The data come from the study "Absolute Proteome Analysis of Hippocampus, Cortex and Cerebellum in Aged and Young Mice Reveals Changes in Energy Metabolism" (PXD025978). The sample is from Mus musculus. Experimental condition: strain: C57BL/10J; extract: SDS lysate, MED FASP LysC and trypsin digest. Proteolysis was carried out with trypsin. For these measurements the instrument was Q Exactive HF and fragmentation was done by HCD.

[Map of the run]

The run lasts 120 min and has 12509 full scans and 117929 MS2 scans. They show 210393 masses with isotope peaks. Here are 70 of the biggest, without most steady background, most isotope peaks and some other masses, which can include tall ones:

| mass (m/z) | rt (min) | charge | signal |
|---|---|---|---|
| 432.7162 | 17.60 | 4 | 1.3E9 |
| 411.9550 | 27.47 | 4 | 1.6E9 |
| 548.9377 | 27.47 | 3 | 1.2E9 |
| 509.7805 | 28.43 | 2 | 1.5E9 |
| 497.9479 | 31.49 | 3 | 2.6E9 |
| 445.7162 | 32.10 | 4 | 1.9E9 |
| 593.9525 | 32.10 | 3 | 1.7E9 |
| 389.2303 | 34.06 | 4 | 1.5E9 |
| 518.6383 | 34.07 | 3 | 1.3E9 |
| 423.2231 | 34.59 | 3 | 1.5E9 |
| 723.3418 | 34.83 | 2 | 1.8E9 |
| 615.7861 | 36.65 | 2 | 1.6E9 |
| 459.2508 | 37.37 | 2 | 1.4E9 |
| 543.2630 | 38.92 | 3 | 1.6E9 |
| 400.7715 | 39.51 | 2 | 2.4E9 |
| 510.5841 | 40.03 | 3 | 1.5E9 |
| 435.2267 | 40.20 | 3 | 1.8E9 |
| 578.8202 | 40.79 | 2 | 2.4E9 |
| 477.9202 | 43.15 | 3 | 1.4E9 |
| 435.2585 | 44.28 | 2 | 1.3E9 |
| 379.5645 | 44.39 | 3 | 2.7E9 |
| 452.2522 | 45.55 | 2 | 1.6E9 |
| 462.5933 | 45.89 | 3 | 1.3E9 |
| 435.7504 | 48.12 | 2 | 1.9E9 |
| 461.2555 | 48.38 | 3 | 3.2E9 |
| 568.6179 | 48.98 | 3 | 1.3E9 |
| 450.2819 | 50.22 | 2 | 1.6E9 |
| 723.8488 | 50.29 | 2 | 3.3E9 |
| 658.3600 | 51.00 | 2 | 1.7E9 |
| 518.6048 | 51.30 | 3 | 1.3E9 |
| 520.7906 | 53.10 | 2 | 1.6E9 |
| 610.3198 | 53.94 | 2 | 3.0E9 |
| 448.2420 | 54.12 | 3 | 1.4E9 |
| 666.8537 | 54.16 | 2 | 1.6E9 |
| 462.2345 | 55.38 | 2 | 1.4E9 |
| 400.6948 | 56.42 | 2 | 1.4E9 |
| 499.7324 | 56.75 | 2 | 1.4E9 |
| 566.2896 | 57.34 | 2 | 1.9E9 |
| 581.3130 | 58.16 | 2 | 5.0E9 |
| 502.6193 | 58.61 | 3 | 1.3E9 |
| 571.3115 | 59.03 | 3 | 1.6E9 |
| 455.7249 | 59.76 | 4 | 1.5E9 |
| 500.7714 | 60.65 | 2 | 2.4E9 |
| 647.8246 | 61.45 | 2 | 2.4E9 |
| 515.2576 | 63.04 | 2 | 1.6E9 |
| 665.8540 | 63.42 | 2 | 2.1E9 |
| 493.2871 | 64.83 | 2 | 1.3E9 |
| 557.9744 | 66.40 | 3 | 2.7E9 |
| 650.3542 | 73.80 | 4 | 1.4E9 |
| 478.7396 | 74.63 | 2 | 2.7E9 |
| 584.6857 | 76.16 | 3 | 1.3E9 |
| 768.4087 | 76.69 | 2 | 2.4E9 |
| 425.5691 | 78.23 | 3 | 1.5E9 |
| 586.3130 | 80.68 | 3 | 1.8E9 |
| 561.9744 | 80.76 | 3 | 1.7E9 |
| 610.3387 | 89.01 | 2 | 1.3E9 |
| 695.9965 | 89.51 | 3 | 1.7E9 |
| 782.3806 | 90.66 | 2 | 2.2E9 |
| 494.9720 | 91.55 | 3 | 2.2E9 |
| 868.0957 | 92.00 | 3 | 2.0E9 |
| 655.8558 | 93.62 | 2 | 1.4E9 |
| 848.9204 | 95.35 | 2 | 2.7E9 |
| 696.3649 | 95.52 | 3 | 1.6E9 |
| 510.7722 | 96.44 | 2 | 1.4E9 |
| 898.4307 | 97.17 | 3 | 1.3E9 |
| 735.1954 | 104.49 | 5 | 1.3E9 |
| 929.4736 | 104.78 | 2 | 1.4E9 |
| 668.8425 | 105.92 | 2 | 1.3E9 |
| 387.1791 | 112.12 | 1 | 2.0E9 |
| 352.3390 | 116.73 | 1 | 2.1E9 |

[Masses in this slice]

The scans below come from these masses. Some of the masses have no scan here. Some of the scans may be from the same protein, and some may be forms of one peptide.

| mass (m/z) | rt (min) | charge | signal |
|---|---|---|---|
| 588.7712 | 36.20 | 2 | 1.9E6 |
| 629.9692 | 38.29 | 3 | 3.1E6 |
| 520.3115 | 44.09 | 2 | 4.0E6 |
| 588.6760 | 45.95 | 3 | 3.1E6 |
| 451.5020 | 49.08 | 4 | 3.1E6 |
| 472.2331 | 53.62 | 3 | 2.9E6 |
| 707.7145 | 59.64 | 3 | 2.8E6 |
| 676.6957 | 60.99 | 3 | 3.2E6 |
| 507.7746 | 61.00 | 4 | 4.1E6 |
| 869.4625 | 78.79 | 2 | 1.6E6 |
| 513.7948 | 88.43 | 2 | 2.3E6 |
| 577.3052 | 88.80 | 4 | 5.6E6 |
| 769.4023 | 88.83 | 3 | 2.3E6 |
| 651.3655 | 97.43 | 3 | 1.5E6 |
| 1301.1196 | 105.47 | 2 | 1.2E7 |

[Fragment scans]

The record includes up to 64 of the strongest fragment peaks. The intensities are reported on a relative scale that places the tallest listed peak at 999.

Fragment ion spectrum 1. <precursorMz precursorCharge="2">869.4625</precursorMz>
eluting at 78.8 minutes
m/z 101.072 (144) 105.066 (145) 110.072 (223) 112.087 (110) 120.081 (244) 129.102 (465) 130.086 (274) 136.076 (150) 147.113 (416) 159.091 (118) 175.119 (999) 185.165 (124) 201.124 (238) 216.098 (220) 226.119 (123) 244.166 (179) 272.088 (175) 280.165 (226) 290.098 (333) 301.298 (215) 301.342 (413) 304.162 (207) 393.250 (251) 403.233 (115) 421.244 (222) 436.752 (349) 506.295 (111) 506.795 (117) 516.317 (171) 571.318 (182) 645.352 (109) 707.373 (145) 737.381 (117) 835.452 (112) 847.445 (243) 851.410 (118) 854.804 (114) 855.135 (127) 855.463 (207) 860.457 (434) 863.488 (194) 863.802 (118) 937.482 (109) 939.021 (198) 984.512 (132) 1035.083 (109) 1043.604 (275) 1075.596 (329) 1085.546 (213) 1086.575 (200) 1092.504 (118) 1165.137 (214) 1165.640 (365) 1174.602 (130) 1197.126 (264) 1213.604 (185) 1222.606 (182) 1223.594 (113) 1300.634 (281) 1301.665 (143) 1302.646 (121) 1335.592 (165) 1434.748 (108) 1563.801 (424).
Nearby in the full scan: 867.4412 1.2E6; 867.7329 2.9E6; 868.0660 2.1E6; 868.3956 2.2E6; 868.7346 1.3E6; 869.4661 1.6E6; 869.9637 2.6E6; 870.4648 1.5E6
Fragment assignments:
175.119,y1
304.162,y2
403.233,y3
516.317,y4
645.352,y5
436.752,y7++
421.244,b4
737.381,b7
1222.606,b11
1434.748,b13
1563.801,b14
855.463,y7-NH3
984.512,y8-NH3
1085.546,y9-NH3
1213.604,y10-NH3
1300.634,y11-NH3
707.373,y12-NH3++
280.165,a3
393.250,a4
860.457,parent-H2O++
101.072,immonium Q
112.087,immonium R-NH3
Interpretation: [Gln->pyro-Glu]-QPVLSQTEARELVER, probability 99%
From: Proteasome subunit beta type-4 (Psmb4, P99026)

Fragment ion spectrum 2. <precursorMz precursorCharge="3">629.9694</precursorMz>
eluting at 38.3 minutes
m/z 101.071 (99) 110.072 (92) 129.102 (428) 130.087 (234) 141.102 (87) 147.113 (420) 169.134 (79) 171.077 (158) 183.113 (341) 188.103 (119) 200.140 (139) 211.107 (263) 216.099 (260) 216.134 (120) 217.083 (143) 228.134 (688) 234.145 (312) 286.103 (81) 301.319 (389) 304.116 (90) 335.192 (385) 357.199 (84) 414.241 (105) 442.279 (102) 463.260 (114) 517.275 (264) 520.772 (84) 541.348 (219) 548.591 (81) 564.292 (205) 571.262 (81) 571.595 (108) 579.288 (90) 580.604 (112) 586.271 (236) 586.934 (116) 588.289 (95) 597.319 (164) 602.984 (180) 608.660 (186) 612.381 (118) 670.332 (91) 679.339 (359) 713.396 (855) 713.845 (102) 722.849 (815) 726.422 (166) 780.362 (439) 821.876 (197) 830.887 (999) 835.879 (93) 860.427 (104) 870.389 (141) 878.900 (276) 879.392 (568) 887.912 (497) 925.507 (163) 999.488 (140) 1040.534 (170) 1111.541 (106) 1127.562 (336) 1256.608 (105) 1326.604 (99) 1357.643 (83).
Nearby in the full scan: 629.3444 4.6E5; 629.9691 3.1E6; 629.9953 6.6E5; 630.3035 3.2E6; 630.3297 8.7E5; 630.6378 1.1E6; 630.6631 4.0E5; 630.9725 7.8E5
Fragment assignments:
147.113,y1
234.145,y2
335.192,y3
597.319,y5
925.507,y8
463.260,y8++
1040.534,y9
520.772,y9++
1127.562,y10
564.292,y10++
1256.608,y11
1357.643,y12
679.339,y12++
722.849,y13++
780.362,y14++
830.887,y15++
887.912,y16++
228.134,b2
129.102,y1-H2O
130.087,y1-NH3
216.134,y2-H2O
670.332,y12-H2O++
713.845,y13-H2O++
821.876,y15-H2O++
878.900,y16-H2O++
879.392,y16-NH3++
211.107,b2-NH3
200.140,a2
188.103,internal NT-CO
216.099,internal NT
217.083,internal TD
286.103,internal TDS-H2O
304.116,internal TDS
Interpretation: INTDSTESDTARYVTSK, probability 99%
From: Cytosolic carboxypeptidase 1 (Agtpbp1, Q641K1)

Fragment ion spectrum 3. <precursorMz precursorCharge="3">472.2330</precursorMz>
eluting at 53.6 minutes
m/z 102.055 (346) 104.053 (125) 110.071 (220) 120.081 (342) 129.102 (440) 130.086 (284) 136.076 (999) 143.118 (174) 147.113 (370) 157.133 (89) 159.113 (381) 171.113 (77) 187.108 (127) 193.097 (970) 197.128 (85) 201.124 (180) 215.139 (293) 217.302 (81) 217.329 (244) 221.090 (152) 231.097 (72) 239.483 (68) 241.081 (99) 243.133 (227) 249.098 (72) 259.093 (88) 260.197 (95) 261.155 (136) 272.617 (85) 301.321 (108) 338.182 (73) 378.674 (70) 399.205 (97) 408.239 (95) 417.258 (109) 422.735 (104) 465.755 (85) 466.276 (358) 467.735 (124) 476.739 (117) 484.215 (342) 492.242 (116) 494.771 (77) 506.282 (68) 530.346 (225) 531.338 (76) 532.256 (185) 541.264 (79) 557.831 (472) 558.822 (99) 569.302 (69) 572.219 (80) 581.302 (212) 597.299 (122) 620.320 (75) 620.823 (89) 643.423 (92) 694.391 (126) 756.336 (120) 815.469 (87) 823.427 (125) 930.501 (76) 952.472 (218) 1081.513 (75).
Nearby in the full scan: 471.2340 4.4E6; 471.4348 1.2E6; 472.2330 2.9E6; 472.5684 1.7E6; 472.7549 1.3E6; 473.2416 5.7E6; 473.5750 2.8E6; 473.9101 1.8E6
Fragment assignments:
147.113,y1
466.276,y3
581.302,y4
694.391,y5
823.427,y6
952.472,y7
476.739,y7++
1081.513,y8
541.264,y8++
221.090,b2
129.102,y1-H2O
130.086,y1-NH3
467.735,y7-H2O++
532.256,y8-H2O++
193.097,a2
102.055,immonium E
136.076,immonium Y
Interpretation: GYLEEELDYRK, probability 99%
From: Janus kinase and microtubule interacting protein 2 (Jakmip2, D3YXK0)

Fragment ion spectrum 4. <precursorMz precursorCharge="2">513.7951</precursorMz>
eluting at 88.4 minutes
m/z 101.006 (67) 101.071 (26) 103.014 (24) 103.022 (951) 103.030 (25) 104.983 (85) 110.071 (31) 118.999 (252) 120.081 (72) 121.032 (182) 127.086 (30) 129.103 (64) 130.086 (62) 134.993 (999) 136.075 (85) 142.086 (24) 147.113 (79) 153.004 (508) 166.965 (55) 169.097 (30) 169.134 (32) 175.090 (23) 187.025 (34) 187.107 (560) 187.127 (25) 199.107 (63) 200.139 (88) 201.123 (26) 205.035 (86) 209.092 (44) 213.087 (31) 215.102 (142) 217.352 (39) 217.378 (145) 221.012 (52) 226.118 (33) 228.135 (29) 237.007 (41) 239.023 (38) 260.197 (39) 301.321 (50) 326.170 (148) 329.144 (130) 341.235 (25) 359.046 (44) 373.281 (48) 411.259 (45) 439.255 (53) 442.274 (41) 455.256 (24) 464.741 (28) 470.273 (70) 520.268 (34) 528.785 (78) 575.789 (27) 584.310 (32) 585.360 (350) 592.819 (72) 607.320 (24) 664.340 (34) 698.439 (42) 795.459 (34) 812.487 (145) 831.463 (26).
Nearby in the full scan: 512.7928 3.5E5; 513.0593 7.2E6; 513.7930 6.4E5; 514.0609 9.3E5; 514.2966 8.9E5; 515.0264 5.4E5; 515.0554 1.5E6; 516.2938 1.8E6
Fragment assignments:
147.113,y1
260.197,y2
373.281,y3
585.360,y5
698.439,y6
812.487,y7
215.102,b2
329.144,b3
129.103,y1-H2O
130.086,y1-NH3
795.459,y7-NH3
187.107,a2
326.170,internal IPD
439.255,internal IPDL
Interpretation: DVNIPDLIK, probability 99%
From: Janus kinase and microtubule interacting protein 2 (Jakmip2, D3YXK0)

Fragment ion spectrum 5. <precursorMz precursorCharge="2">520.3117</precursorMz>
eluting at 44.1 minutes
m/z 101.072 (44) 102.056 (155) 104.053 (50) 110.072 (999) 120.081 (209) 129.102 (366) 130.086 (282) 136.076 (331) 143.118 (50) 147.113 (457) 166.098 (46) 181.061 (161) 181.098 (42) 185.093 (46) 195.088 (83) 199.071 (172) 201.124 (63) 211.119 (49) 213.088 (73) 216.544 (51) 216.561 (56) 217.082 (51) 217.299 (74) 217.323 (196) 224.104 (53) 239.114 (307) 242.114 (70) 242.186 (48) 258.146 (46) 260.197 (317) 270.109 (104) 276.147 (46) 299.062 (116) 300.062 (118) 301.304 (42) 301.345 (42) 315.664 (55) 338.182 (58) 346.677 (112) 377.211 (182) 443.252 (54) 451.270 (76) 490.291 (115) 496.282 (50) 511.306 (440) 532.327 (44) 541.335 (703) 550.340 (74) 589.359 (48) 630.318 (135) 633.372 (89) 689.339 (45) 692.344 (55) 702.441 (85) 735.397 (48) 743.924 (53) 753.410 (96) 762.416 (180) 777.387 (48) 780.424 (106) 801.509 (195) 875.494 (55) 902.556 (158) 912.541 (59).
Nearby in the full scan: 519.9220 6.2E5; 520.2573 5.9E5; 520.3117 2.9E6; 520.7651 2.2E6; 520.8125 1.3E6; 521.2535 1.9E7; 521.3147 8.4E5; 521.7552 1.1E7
Fragment assignments:
147.113,y1
260.197,y2
490.291,y4
589.359,y5
702.441,y6
801.509,y7
902.556,y8
239.114,b2
338.182,b3
451.270,b4
550.340,b5
780.424,b7
129.102,y1-H2O
130.086,y1-NH3
242.186,y2-H2O
532.327,b5-H2O
633.372,b6-H2O
762.416,b7-H2O
875.494,b8-H2O
211.119,a2
511.306,parent-H2O++
201.124,internal TV
443.252,internal LVTE
102.056,immonium E
110.072,immonium H
Interpretation: HTVLVTELK, probability 99%
From: Janus kinase and microtubule interacting protein 2 (Jakmip2, D3YXK0)

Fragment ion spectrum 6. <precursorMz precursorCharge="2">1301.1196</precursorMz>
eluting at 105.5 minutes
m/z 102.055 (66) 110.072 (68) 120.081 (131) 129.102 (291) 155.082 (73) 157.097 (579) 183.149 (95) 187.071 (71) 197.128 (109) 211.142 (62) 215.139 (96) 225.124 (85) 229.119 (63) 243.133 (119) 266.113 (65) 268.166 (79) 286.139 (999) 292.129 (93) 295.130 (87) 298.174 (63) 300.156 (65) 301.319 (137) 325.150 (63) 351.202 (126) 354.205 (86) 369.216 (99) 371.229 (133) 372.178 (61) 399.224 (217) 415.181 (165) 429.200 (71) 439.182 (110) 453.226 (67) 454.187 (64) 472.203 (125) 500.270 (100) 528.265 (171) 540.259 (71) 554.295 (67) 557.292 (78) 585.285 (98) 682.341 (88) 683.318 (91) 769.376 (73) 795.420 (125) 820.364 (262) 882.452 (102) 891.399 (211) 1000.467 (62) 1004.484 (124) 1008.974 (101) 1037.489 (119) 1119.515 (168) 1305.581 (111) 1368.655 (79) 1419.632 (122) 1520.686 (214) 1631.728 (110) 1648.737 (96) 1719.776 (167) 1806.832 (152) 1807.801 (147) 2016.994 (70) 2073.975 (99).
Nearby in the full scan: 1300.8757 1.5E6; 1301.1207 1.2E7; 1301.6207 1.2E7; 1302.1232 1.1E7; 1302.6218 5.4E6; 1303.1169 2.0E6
Fragment assignments:
295.130,y2
439.182,y4
820.364,y7
891.399,y8
1004.484,y9
1119.515,y10
1305.581,y11
1419.632,y12
1520.686,y13
1648.737,y14
1719.776,y15
1806.832,y16
1008.974,y18++
2073.975,y19
1037.489,y19++
157.097,b2
286.139,b3
399.224,b4
528.265,b5
585.285,b6
682.341,b7
795.420,b8
882.452,b9
1631.728,y14-NH3
1000.467,y18-NH3++
129.102,a2
371.229,a4
500.270,a5
557.292,a6
155.082,internal GP
183.149,internal PL-CO
187.071,internal EG
211.142,internal PL
215.139,internal EI-CO
225.124,internal EI-H2O
229.119,internal VE
243.133,internal EI
268.166,internal GPL
292.129,internal SGF
298.174,internal PLS
300.156,internal IEG
369.216,internal PLSA
372.178,internal EIE
429.200,internal EIEG
453.226,internal IAHM
102.055,immonium E
110.072,immonium H
120.081,immonium F
Interpretation: GVEIEGPLSAQTNWDIAHMISGFE, probability 99%
From: Proteasome subunit beta type-4 (Psmb4, P99026)

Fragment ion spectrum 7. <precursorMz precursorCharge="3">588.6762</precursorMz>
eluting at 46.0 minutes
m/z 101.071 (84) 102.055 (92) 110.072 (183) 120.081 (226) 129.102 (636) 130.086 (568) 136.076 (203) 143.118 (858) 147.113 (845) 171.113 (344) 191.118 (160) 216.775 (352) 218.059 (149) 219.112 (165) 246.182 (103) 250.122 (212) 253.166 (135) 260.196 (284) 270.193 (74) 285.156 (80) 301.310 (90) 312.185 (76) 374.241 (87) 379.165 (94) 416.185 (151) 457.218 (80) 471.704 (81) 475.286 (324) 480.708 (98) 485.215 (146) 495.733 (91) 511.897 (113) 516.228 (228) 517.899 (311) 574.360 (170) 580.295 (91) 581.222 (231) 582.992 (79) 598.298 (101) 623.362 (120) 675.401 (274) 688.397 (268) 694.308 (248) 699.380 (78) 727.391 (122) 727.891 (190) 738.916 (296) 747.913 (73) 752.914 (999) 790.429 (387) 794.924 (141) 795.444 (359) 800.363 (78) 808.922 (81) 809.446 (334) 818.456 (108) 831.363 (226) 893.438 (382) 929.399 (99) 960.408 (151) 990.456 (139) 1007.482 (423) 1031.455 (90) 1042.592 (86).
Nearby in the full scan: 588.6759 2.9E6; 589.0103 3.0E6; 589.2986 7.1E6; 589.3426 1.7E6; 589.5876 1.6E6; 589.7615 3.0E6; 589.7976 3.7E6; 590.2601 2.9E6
Fragment assignments:
147.113,y1
260.196,y2
1042.592,y9
747.913,y13++
270.193,b2
623.362,b5
312.185,b5++
688.397,b12++
752.914,b13++
129.102,y1-H2O
130.086,y1-NH3
738.916,y13-H2O++
253.166,b2-NH3
101.071,immonium Q
102.055,immonium E
Interpretation: LRPQQVPGRTIEELK, probability 99%
From: Cytosolic carboxypeptidase 1 (Agtpbp1, Q641K1)
Looks chimeric with: GLNCDTVTQVK, 2+, precursor 589.30. Ions: b2 171.113, y2 246.182, b3 285.156, y3 374.241, y4 475.286, y6 675.401, y7 790.429, y8 893.438, y9 1007.482

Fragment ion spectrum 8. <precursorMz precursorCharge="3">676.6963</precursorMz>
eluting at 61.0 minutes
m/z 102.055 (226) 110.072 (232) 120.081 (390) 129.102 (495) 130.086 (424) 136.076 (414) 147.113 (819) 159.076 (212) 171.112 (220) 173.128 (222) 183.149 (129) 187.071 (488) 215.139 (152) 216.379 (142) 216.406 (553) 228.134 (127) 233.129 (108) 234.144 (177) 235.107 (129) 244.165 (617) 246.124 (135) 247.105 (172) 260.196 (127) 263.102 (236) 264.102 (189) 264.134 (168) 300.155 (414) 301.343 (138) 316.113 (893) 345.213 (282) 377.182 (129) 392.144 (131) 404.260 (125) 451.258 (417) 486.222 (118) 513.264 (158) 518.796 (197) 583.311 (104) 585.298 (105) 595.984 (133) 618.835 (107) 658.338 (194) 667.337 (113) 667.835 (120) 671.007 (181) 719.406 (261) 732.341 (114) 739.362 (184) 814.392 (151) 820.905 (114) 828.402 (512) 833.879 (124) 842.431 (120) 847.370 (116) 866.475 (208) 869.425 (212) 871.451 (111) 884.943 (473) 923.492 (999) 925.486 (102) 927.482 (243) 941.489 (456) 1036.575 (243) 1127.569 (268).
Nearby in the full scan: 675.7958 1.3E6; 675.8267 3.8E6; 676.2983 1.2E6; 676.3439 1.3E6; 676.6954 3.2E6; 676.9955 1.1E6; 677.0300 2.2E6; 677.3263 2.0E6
Fragment assignments:
147.113,y1
260.196,y2
451.258,y7++
595.984,y15+++
842.431,b7
1127.569,b10
828.402,b14++
884.943,b15++
941.489,b16++
129.102,y1-H2O
130.086,y1-NH3
215.139,a2
102.055,immonium E
Interpretation: LEDRNTLLGDERNELLK, probability 90%
From: Janus kinase and microtubule interacting protein 2 (Jakmip2, D3YXK0)

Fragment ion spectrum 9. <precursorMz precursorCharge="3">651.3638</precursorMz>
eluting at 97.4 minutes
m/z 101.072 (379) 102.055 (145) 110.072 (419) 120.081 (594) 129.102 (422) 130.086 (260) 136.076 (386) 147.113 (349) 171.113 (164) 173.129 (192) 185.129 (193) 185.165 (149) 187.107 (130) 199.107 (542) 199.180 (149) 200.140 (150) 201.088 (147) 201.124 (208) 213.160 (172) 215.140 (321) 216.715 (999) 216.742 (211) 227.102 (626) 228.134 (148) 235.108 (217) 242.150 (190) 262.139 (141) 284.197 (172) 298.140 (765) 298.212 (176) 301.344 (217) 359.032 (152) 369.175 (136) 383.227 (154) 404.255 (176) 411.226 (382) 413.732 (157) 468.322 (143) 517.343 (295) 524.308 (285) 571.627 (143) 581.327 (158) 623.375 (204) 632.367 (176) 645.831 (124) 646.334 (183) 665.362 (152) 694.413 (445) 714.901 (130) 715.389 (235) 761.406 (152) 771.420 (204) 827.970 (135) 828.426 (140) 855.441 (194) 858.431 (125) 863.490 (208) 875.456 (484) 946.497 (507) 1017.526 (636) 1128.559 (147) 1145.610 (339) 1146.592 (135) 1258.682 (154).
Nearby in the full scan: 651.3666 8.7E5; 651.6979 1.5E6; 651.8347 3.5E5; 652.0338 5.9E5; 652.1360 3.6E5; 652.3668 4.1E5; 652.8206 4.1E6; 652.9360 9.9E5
Fragment assignments:
147.113,y1
404.255,y3
517.343,y4
632.367,y5
761.406,y6
875.456,y7
946.497,y8
1017.526,y9
1145.610,y10
1258.682,y11
665.362,y12++
714.901,y13++
827.970,y15++
863.490,y16++
227.102,b2
298.140,b3
411.226,b4
524.308,b5
623.375,b6
694.413,b7
129.102,y1-H2O
130.086,y1-NH3
858.431,y7-NH3
1128.559,y10-NH3
199.107,a2
383.227,a4
171.113,internal VA
185.129,internal AL
185.165,internal IV-CO
201.088,internal EA
213.160,internal IV
242.150,internal LQ
284.197,internal IVA
298.212,internal ALI
101.072,immonium Q
102.055,immonium E
Interpretation: PEALIVALQAANEDLRTK, probability 99%
From: Janus kinase and microtubule interacting protein 2 (Jakmip2, D3YXK0)

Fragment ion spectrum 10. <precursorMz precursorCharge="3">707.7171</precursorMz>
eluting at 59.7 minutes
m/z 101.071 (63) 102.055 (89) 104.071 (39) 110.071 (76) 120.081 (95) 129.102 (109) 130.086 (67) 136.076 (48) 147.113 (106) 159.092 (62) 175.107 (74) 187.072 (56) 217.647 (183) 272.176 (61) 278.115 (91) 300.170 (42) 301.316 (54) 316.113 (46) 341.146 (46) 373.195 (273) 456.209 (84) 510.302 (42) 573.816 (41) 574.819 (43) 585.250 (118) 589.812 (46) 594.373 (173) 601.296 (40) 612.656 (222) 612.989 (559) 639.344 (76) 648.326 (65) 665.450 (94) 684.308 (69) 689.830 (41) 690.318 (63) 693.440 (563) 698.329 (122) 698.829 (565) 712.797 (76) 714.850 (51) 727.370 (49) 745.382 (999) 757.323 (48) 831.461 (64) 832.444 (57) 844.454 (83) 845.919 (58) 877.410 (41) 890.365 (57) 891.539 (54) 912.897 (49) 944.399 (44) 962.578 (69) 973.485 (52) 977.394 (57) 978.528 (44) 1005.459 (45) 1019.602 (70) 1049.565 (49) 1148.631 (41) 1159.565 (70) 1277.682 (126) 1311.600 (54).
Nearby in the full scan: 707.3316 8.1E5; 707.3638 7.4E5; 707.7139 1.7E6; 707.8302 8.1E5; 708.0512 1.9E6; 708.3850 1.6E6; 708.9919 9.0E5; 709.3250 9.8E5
Fragment assignments:
147.113,y1
648.326,y7
745.382,y8
373.195,y8++
844.454,y9
973.485,y10
1159.565,y12
714.850,y15++
612.989,y19+++
594.373,b6
693.440,b7
891.539,b9
962.578,b10
1019.602,b11
510.302,b11++
1148.631,b12
574.819,b12++
1277.682,b13
639.344,b13++
129.102,y1-H2O
130.086,y1-NH3
727.370,y8-H2O
187.072,internal GE
316.113,internal GEE
456.209,internal PTAGE
585.250,internal PTAGEE
102.055,immonium E
Interpretation: ARGPIVVPTAGEEVPGNSGSVK, probability 90%
From: Cytosolic carboxypeptidase 1 (Agtpbp1, Q641K1)

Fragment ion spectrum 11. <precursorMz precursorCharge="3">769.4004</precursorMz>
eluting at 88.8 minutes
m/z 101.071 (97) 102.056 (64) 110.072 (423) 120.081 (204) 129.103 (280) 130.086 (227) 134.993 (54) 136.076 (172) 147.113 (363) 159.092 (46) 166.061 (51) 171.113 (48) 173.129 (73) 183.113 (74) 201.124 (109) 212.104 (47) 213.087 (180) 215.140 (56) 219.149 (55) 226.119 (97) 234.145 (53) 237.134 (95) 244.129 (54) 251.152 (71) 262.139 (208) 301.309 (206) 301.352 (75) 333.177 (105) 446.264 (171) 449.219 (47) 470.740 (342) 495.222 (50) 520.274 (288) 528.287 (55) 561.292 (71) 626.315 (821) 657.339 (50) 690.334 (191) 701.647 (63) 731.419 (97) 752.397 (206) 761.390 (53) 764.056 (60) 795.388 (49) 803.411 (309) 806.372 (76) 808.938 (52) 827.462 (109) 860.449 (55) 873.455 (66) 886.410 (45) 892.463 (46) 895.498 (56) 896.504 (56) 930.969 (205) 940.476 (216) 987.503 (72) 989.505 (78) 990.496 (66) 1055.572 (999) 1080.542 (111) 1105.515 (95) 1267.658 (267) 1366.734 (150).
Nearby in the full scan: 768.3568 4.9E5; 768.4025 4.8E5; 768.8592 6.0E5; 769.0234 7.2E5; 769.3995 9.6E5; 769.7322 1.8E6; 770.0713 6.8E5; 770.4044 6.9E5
Fragment assignments:
147.113,y1
262.139,y2
333.177,y3
446.264,y4
561.292,y5
690.334,y6
803.411,y7
940.476,y8
470.740,y8++
520.274,y9++
626.315,y11++
201.124,b2
827.462,b7
1055.572,b9
528.287,b9++
1267.658,b11
1366.734,b12
752.397,b13++
808.938,b14++
873.455,b15++
930.969,b16++
987.503,b17++
1080.542,b19++
129.103,y1-H2O
130.086,y1-NH3
244.129,y2-H2O
183.113,b2-H2O
173.129,a2
213.087,internal DP
237.134,internal VH
251.152,internal HL
495.222,internal HLED
102.056,immonium E
110.072,immonium H
Interpretation: ISLREVELDPDVHLEDIADK, probability 99%
From: Katanin p60 ATPase-containing subunit A-like 1 (Katnal1, Q8K0T4)

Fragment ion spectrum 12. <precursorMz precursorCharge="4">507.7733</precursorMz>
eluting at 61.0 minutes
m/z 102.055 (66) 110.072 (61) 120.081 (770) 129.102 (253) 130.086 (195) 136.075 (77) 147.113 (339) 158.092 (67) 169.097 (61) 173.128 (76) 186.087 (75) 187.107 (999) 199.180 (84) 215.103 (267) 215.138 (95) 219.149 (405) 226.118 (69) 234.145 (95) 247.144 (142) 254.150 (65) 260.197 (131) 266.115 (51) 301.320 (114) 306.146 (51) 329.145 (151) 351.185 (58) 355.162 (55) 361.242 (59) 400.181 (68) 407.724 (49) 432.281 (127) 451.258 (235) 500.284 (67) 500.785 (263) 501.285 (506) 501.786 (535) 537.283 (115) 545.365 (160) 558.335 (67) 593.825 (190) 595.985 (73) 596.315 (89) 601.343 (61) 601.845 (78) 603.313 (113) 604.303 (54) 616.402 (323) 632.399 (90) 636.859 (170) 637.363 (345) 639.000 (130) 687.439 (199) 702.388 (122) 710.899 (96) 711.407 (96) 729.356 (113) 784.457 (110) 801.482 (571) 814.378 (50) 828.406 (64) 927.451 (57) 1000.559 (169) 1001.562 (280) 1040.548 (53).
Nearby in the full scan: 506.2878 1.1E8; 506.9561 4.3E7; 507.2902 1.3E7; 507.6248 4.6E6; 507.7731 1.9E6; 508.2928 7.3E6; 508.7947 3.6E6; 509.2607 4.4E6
The same neutral mass as scan 8, at another charge and at about the same time. Recurring here: scan 8's b14++, y1, y2, y7++ and y15+++.
Fragment assignments:
147.113,y1
260.197,y2
451.258,y7++
537.283,y9++
593.825,y10++
595.985,y15+++
639.000,y16+++
729.356,b6
828.406,b14++
129.102,y1-H2O
130.086,y1-NH3
306.146,b5-NH3++
215.138,a2
102.055,immonium E
596.315,y15+++ isotope
Interpretation: LEDRNTLLGDERNELLK, probability 99%
From: Janus kinase and microtubule interacting protein 2 (Jakmip2, D3YXK0)

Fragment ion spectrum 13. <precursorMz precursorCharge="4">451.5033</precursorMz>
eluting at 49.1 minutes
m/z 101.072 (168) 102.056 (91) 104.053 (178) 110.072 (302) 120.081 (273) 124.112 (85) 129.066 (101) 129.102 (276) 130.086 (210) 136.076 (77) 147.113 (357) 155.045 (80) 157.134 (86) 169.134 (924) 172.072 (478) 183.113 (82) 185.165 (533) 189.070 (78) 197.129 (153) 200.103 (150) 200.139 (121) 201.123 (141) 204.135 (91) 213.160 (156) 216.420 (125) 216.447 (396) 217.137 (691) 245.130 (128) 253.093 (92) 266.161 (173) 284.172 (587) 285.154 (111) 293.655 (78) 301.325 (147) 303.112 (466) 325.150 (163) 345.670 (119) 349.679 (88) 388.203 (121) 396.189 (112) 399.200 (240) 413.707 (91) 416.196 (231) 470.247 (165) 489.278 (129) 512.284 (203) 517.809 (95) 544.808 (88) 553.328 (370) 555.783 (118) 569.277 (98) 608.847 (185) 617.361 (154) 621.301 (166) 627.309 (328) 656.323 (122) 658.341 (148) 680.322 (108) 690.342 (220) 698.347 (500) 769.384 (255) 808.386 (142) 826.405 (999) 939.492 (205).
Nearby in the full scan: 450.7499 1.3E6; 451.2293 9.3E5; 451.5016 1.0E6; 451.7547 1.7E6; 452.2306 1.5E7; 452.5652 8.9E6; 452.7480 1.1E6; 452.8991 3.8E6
Fragment assignments:
147.113,y1
517.809,y8++
553.328,y9++
617.361,y10++
200.103,b2
698.347,b6
769.384,b7
129.102,y1-H2O
130.086,y1-NH3
200.139,y2-H2O
201.123,y2-NH3
608.847,y10-NH3++
101.072,immonium Q
102.056,immonium E
136.076,immonium Y
Interpretation: AQEQLQAEVLRYRAK, probability 90%
From: Janus kinase and microtubule interacting protein 2 (Jakmip2, D3YXK0)
Looks chimeric with: IMGNLGAADIDHK, 3+, precursor 452.23. Ions: b2 245.130, y2 284.172, y3 399.200, b4 416.196, y4 512.284, y5 627.309, y8 826.405, y9 939.492

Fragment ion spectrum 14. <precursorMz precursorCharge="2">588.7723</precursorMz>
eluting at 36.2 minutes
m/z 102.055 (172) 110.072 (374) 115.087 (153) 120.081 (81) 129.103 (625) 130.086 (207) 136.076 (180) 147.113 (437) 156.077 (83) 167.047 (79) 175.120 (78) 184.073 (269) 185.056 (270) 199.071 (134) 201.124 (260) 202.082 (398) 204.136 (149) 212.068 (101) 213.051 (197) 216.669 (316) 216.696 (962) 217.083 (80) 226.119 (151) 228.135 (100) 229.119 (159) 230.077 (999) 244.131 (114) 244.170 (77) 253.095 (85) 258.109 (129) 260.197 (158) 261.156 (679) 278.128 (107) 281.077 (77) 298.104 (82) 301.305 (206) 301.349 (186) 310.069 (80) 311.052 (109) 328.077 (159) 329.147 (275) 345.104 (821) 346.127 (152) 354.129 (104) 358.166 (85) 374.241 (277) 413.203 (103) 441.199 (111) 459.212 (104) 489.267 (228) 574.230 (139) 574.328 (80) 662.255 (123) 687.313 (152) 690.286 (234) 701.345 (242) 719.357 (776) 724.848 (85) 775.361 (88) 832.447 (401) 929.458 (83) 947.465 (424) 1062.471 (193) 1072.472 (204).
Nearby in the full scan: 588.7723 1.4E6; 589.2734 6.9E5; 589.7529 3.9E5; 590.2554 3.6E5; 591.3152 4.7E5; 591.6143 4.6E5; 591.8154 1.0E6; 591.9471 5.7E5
Fragment assignments:
147.113,y1
261.156,y2
374.241,y3
489.267,y4
719.357,y6
832.447,y7
947.465,y8
230.077,b2
345.104,b3
129.103,y1-H2O
130.086,y1-NH3
244.131,y2-NH3
701.345,y6-H2O
929.458,y8-H2O
212.068,b2-H2O
213.051,b2-NH3
328.077,b3-NH3
202.082,a2
199.071,internal TD-H2O
201.124,internal DI-CO
217.083,internal TD
228.135,internal IN
229.119,internal DI
346.127,internal ETD
459.212,internal DIET
102.055,immonium E
Interpretation: NDDIETDINK, probability 99%
From: Cytosolic carboxypeptidase 1 (Agtpbp1, Q641K1)

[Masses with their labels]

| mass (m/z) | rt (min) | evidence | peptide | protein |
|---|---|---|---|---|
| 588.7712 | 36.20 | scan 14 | NDDIETDINK | Agtpbp1 |
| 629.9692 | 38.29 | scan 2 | INTDSTESDTARYVTSK | Agtpbp1 |
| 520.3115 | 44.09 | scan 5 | HTVLVTELK | Jakmip2 |
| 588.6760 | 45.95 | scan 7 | LRPQQVPGRTIEELK | Agtpbp1 |
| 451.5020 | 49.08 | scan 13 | AQEQLQAEVLRYRAK | Jakmip2 |
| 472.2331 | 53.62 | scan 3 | GYLEEELDYRK | Jakmip2 |
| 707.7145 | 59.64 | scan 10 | ARGPIVVPTAGEEVPGNSGSVK | Agtpbp1 |
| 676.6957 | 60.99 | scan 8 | LEDRNTLLGDERNELLK | Jakmip2 |
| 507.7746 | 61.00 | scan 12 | LEDRNTLLGDERNELLK | Jakmip2 |
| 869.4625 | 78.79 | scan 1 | [Gln->pyro-Glu]-QPVLSQTEARELVER | Psmb4 |
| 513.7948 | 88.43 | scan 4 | DVNIPDLIK | Jakmip2 |
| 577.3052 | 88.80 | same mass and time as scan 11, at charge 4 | ISLREVELDPDVHLEDIADK | Katnal1 |
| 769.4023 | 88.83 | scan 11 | ISLREVELDPDVHLEDIADK | Katnal1 |
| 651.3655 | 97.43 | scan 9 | PEALIVALQAANEDLRTK | Jakmip2 |
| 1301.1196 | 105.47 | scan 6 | GVEIEGPLSAQTNWDIAHMISGFE | Psmb4 |

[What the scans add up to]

- Scans 1 and 6: 2 peptides of Proteasome subunit beta type-4 (Psmb4, P99026). These scans cover residues 202-216 and 241-264 of its 264 residues.
- Scans 2, 7, 10 and 14: 4 peptides of Cytosolic carboxypeptidase 1 (Agtpbp1, Q641K1). These scans cover residues 28-44, 396-420 and 452-473 of its 1218 residues.
- Scans 3, 4, 5, 8, 9, 12 and 13: 6 peptides of Janus kinase and microtubule interacting protein 2 (Jakmip2, D3YXK0). These scans cover residues 12-29, 66-74, 298-314, 511-525, 626-634 and 696-706 of its 820 residues.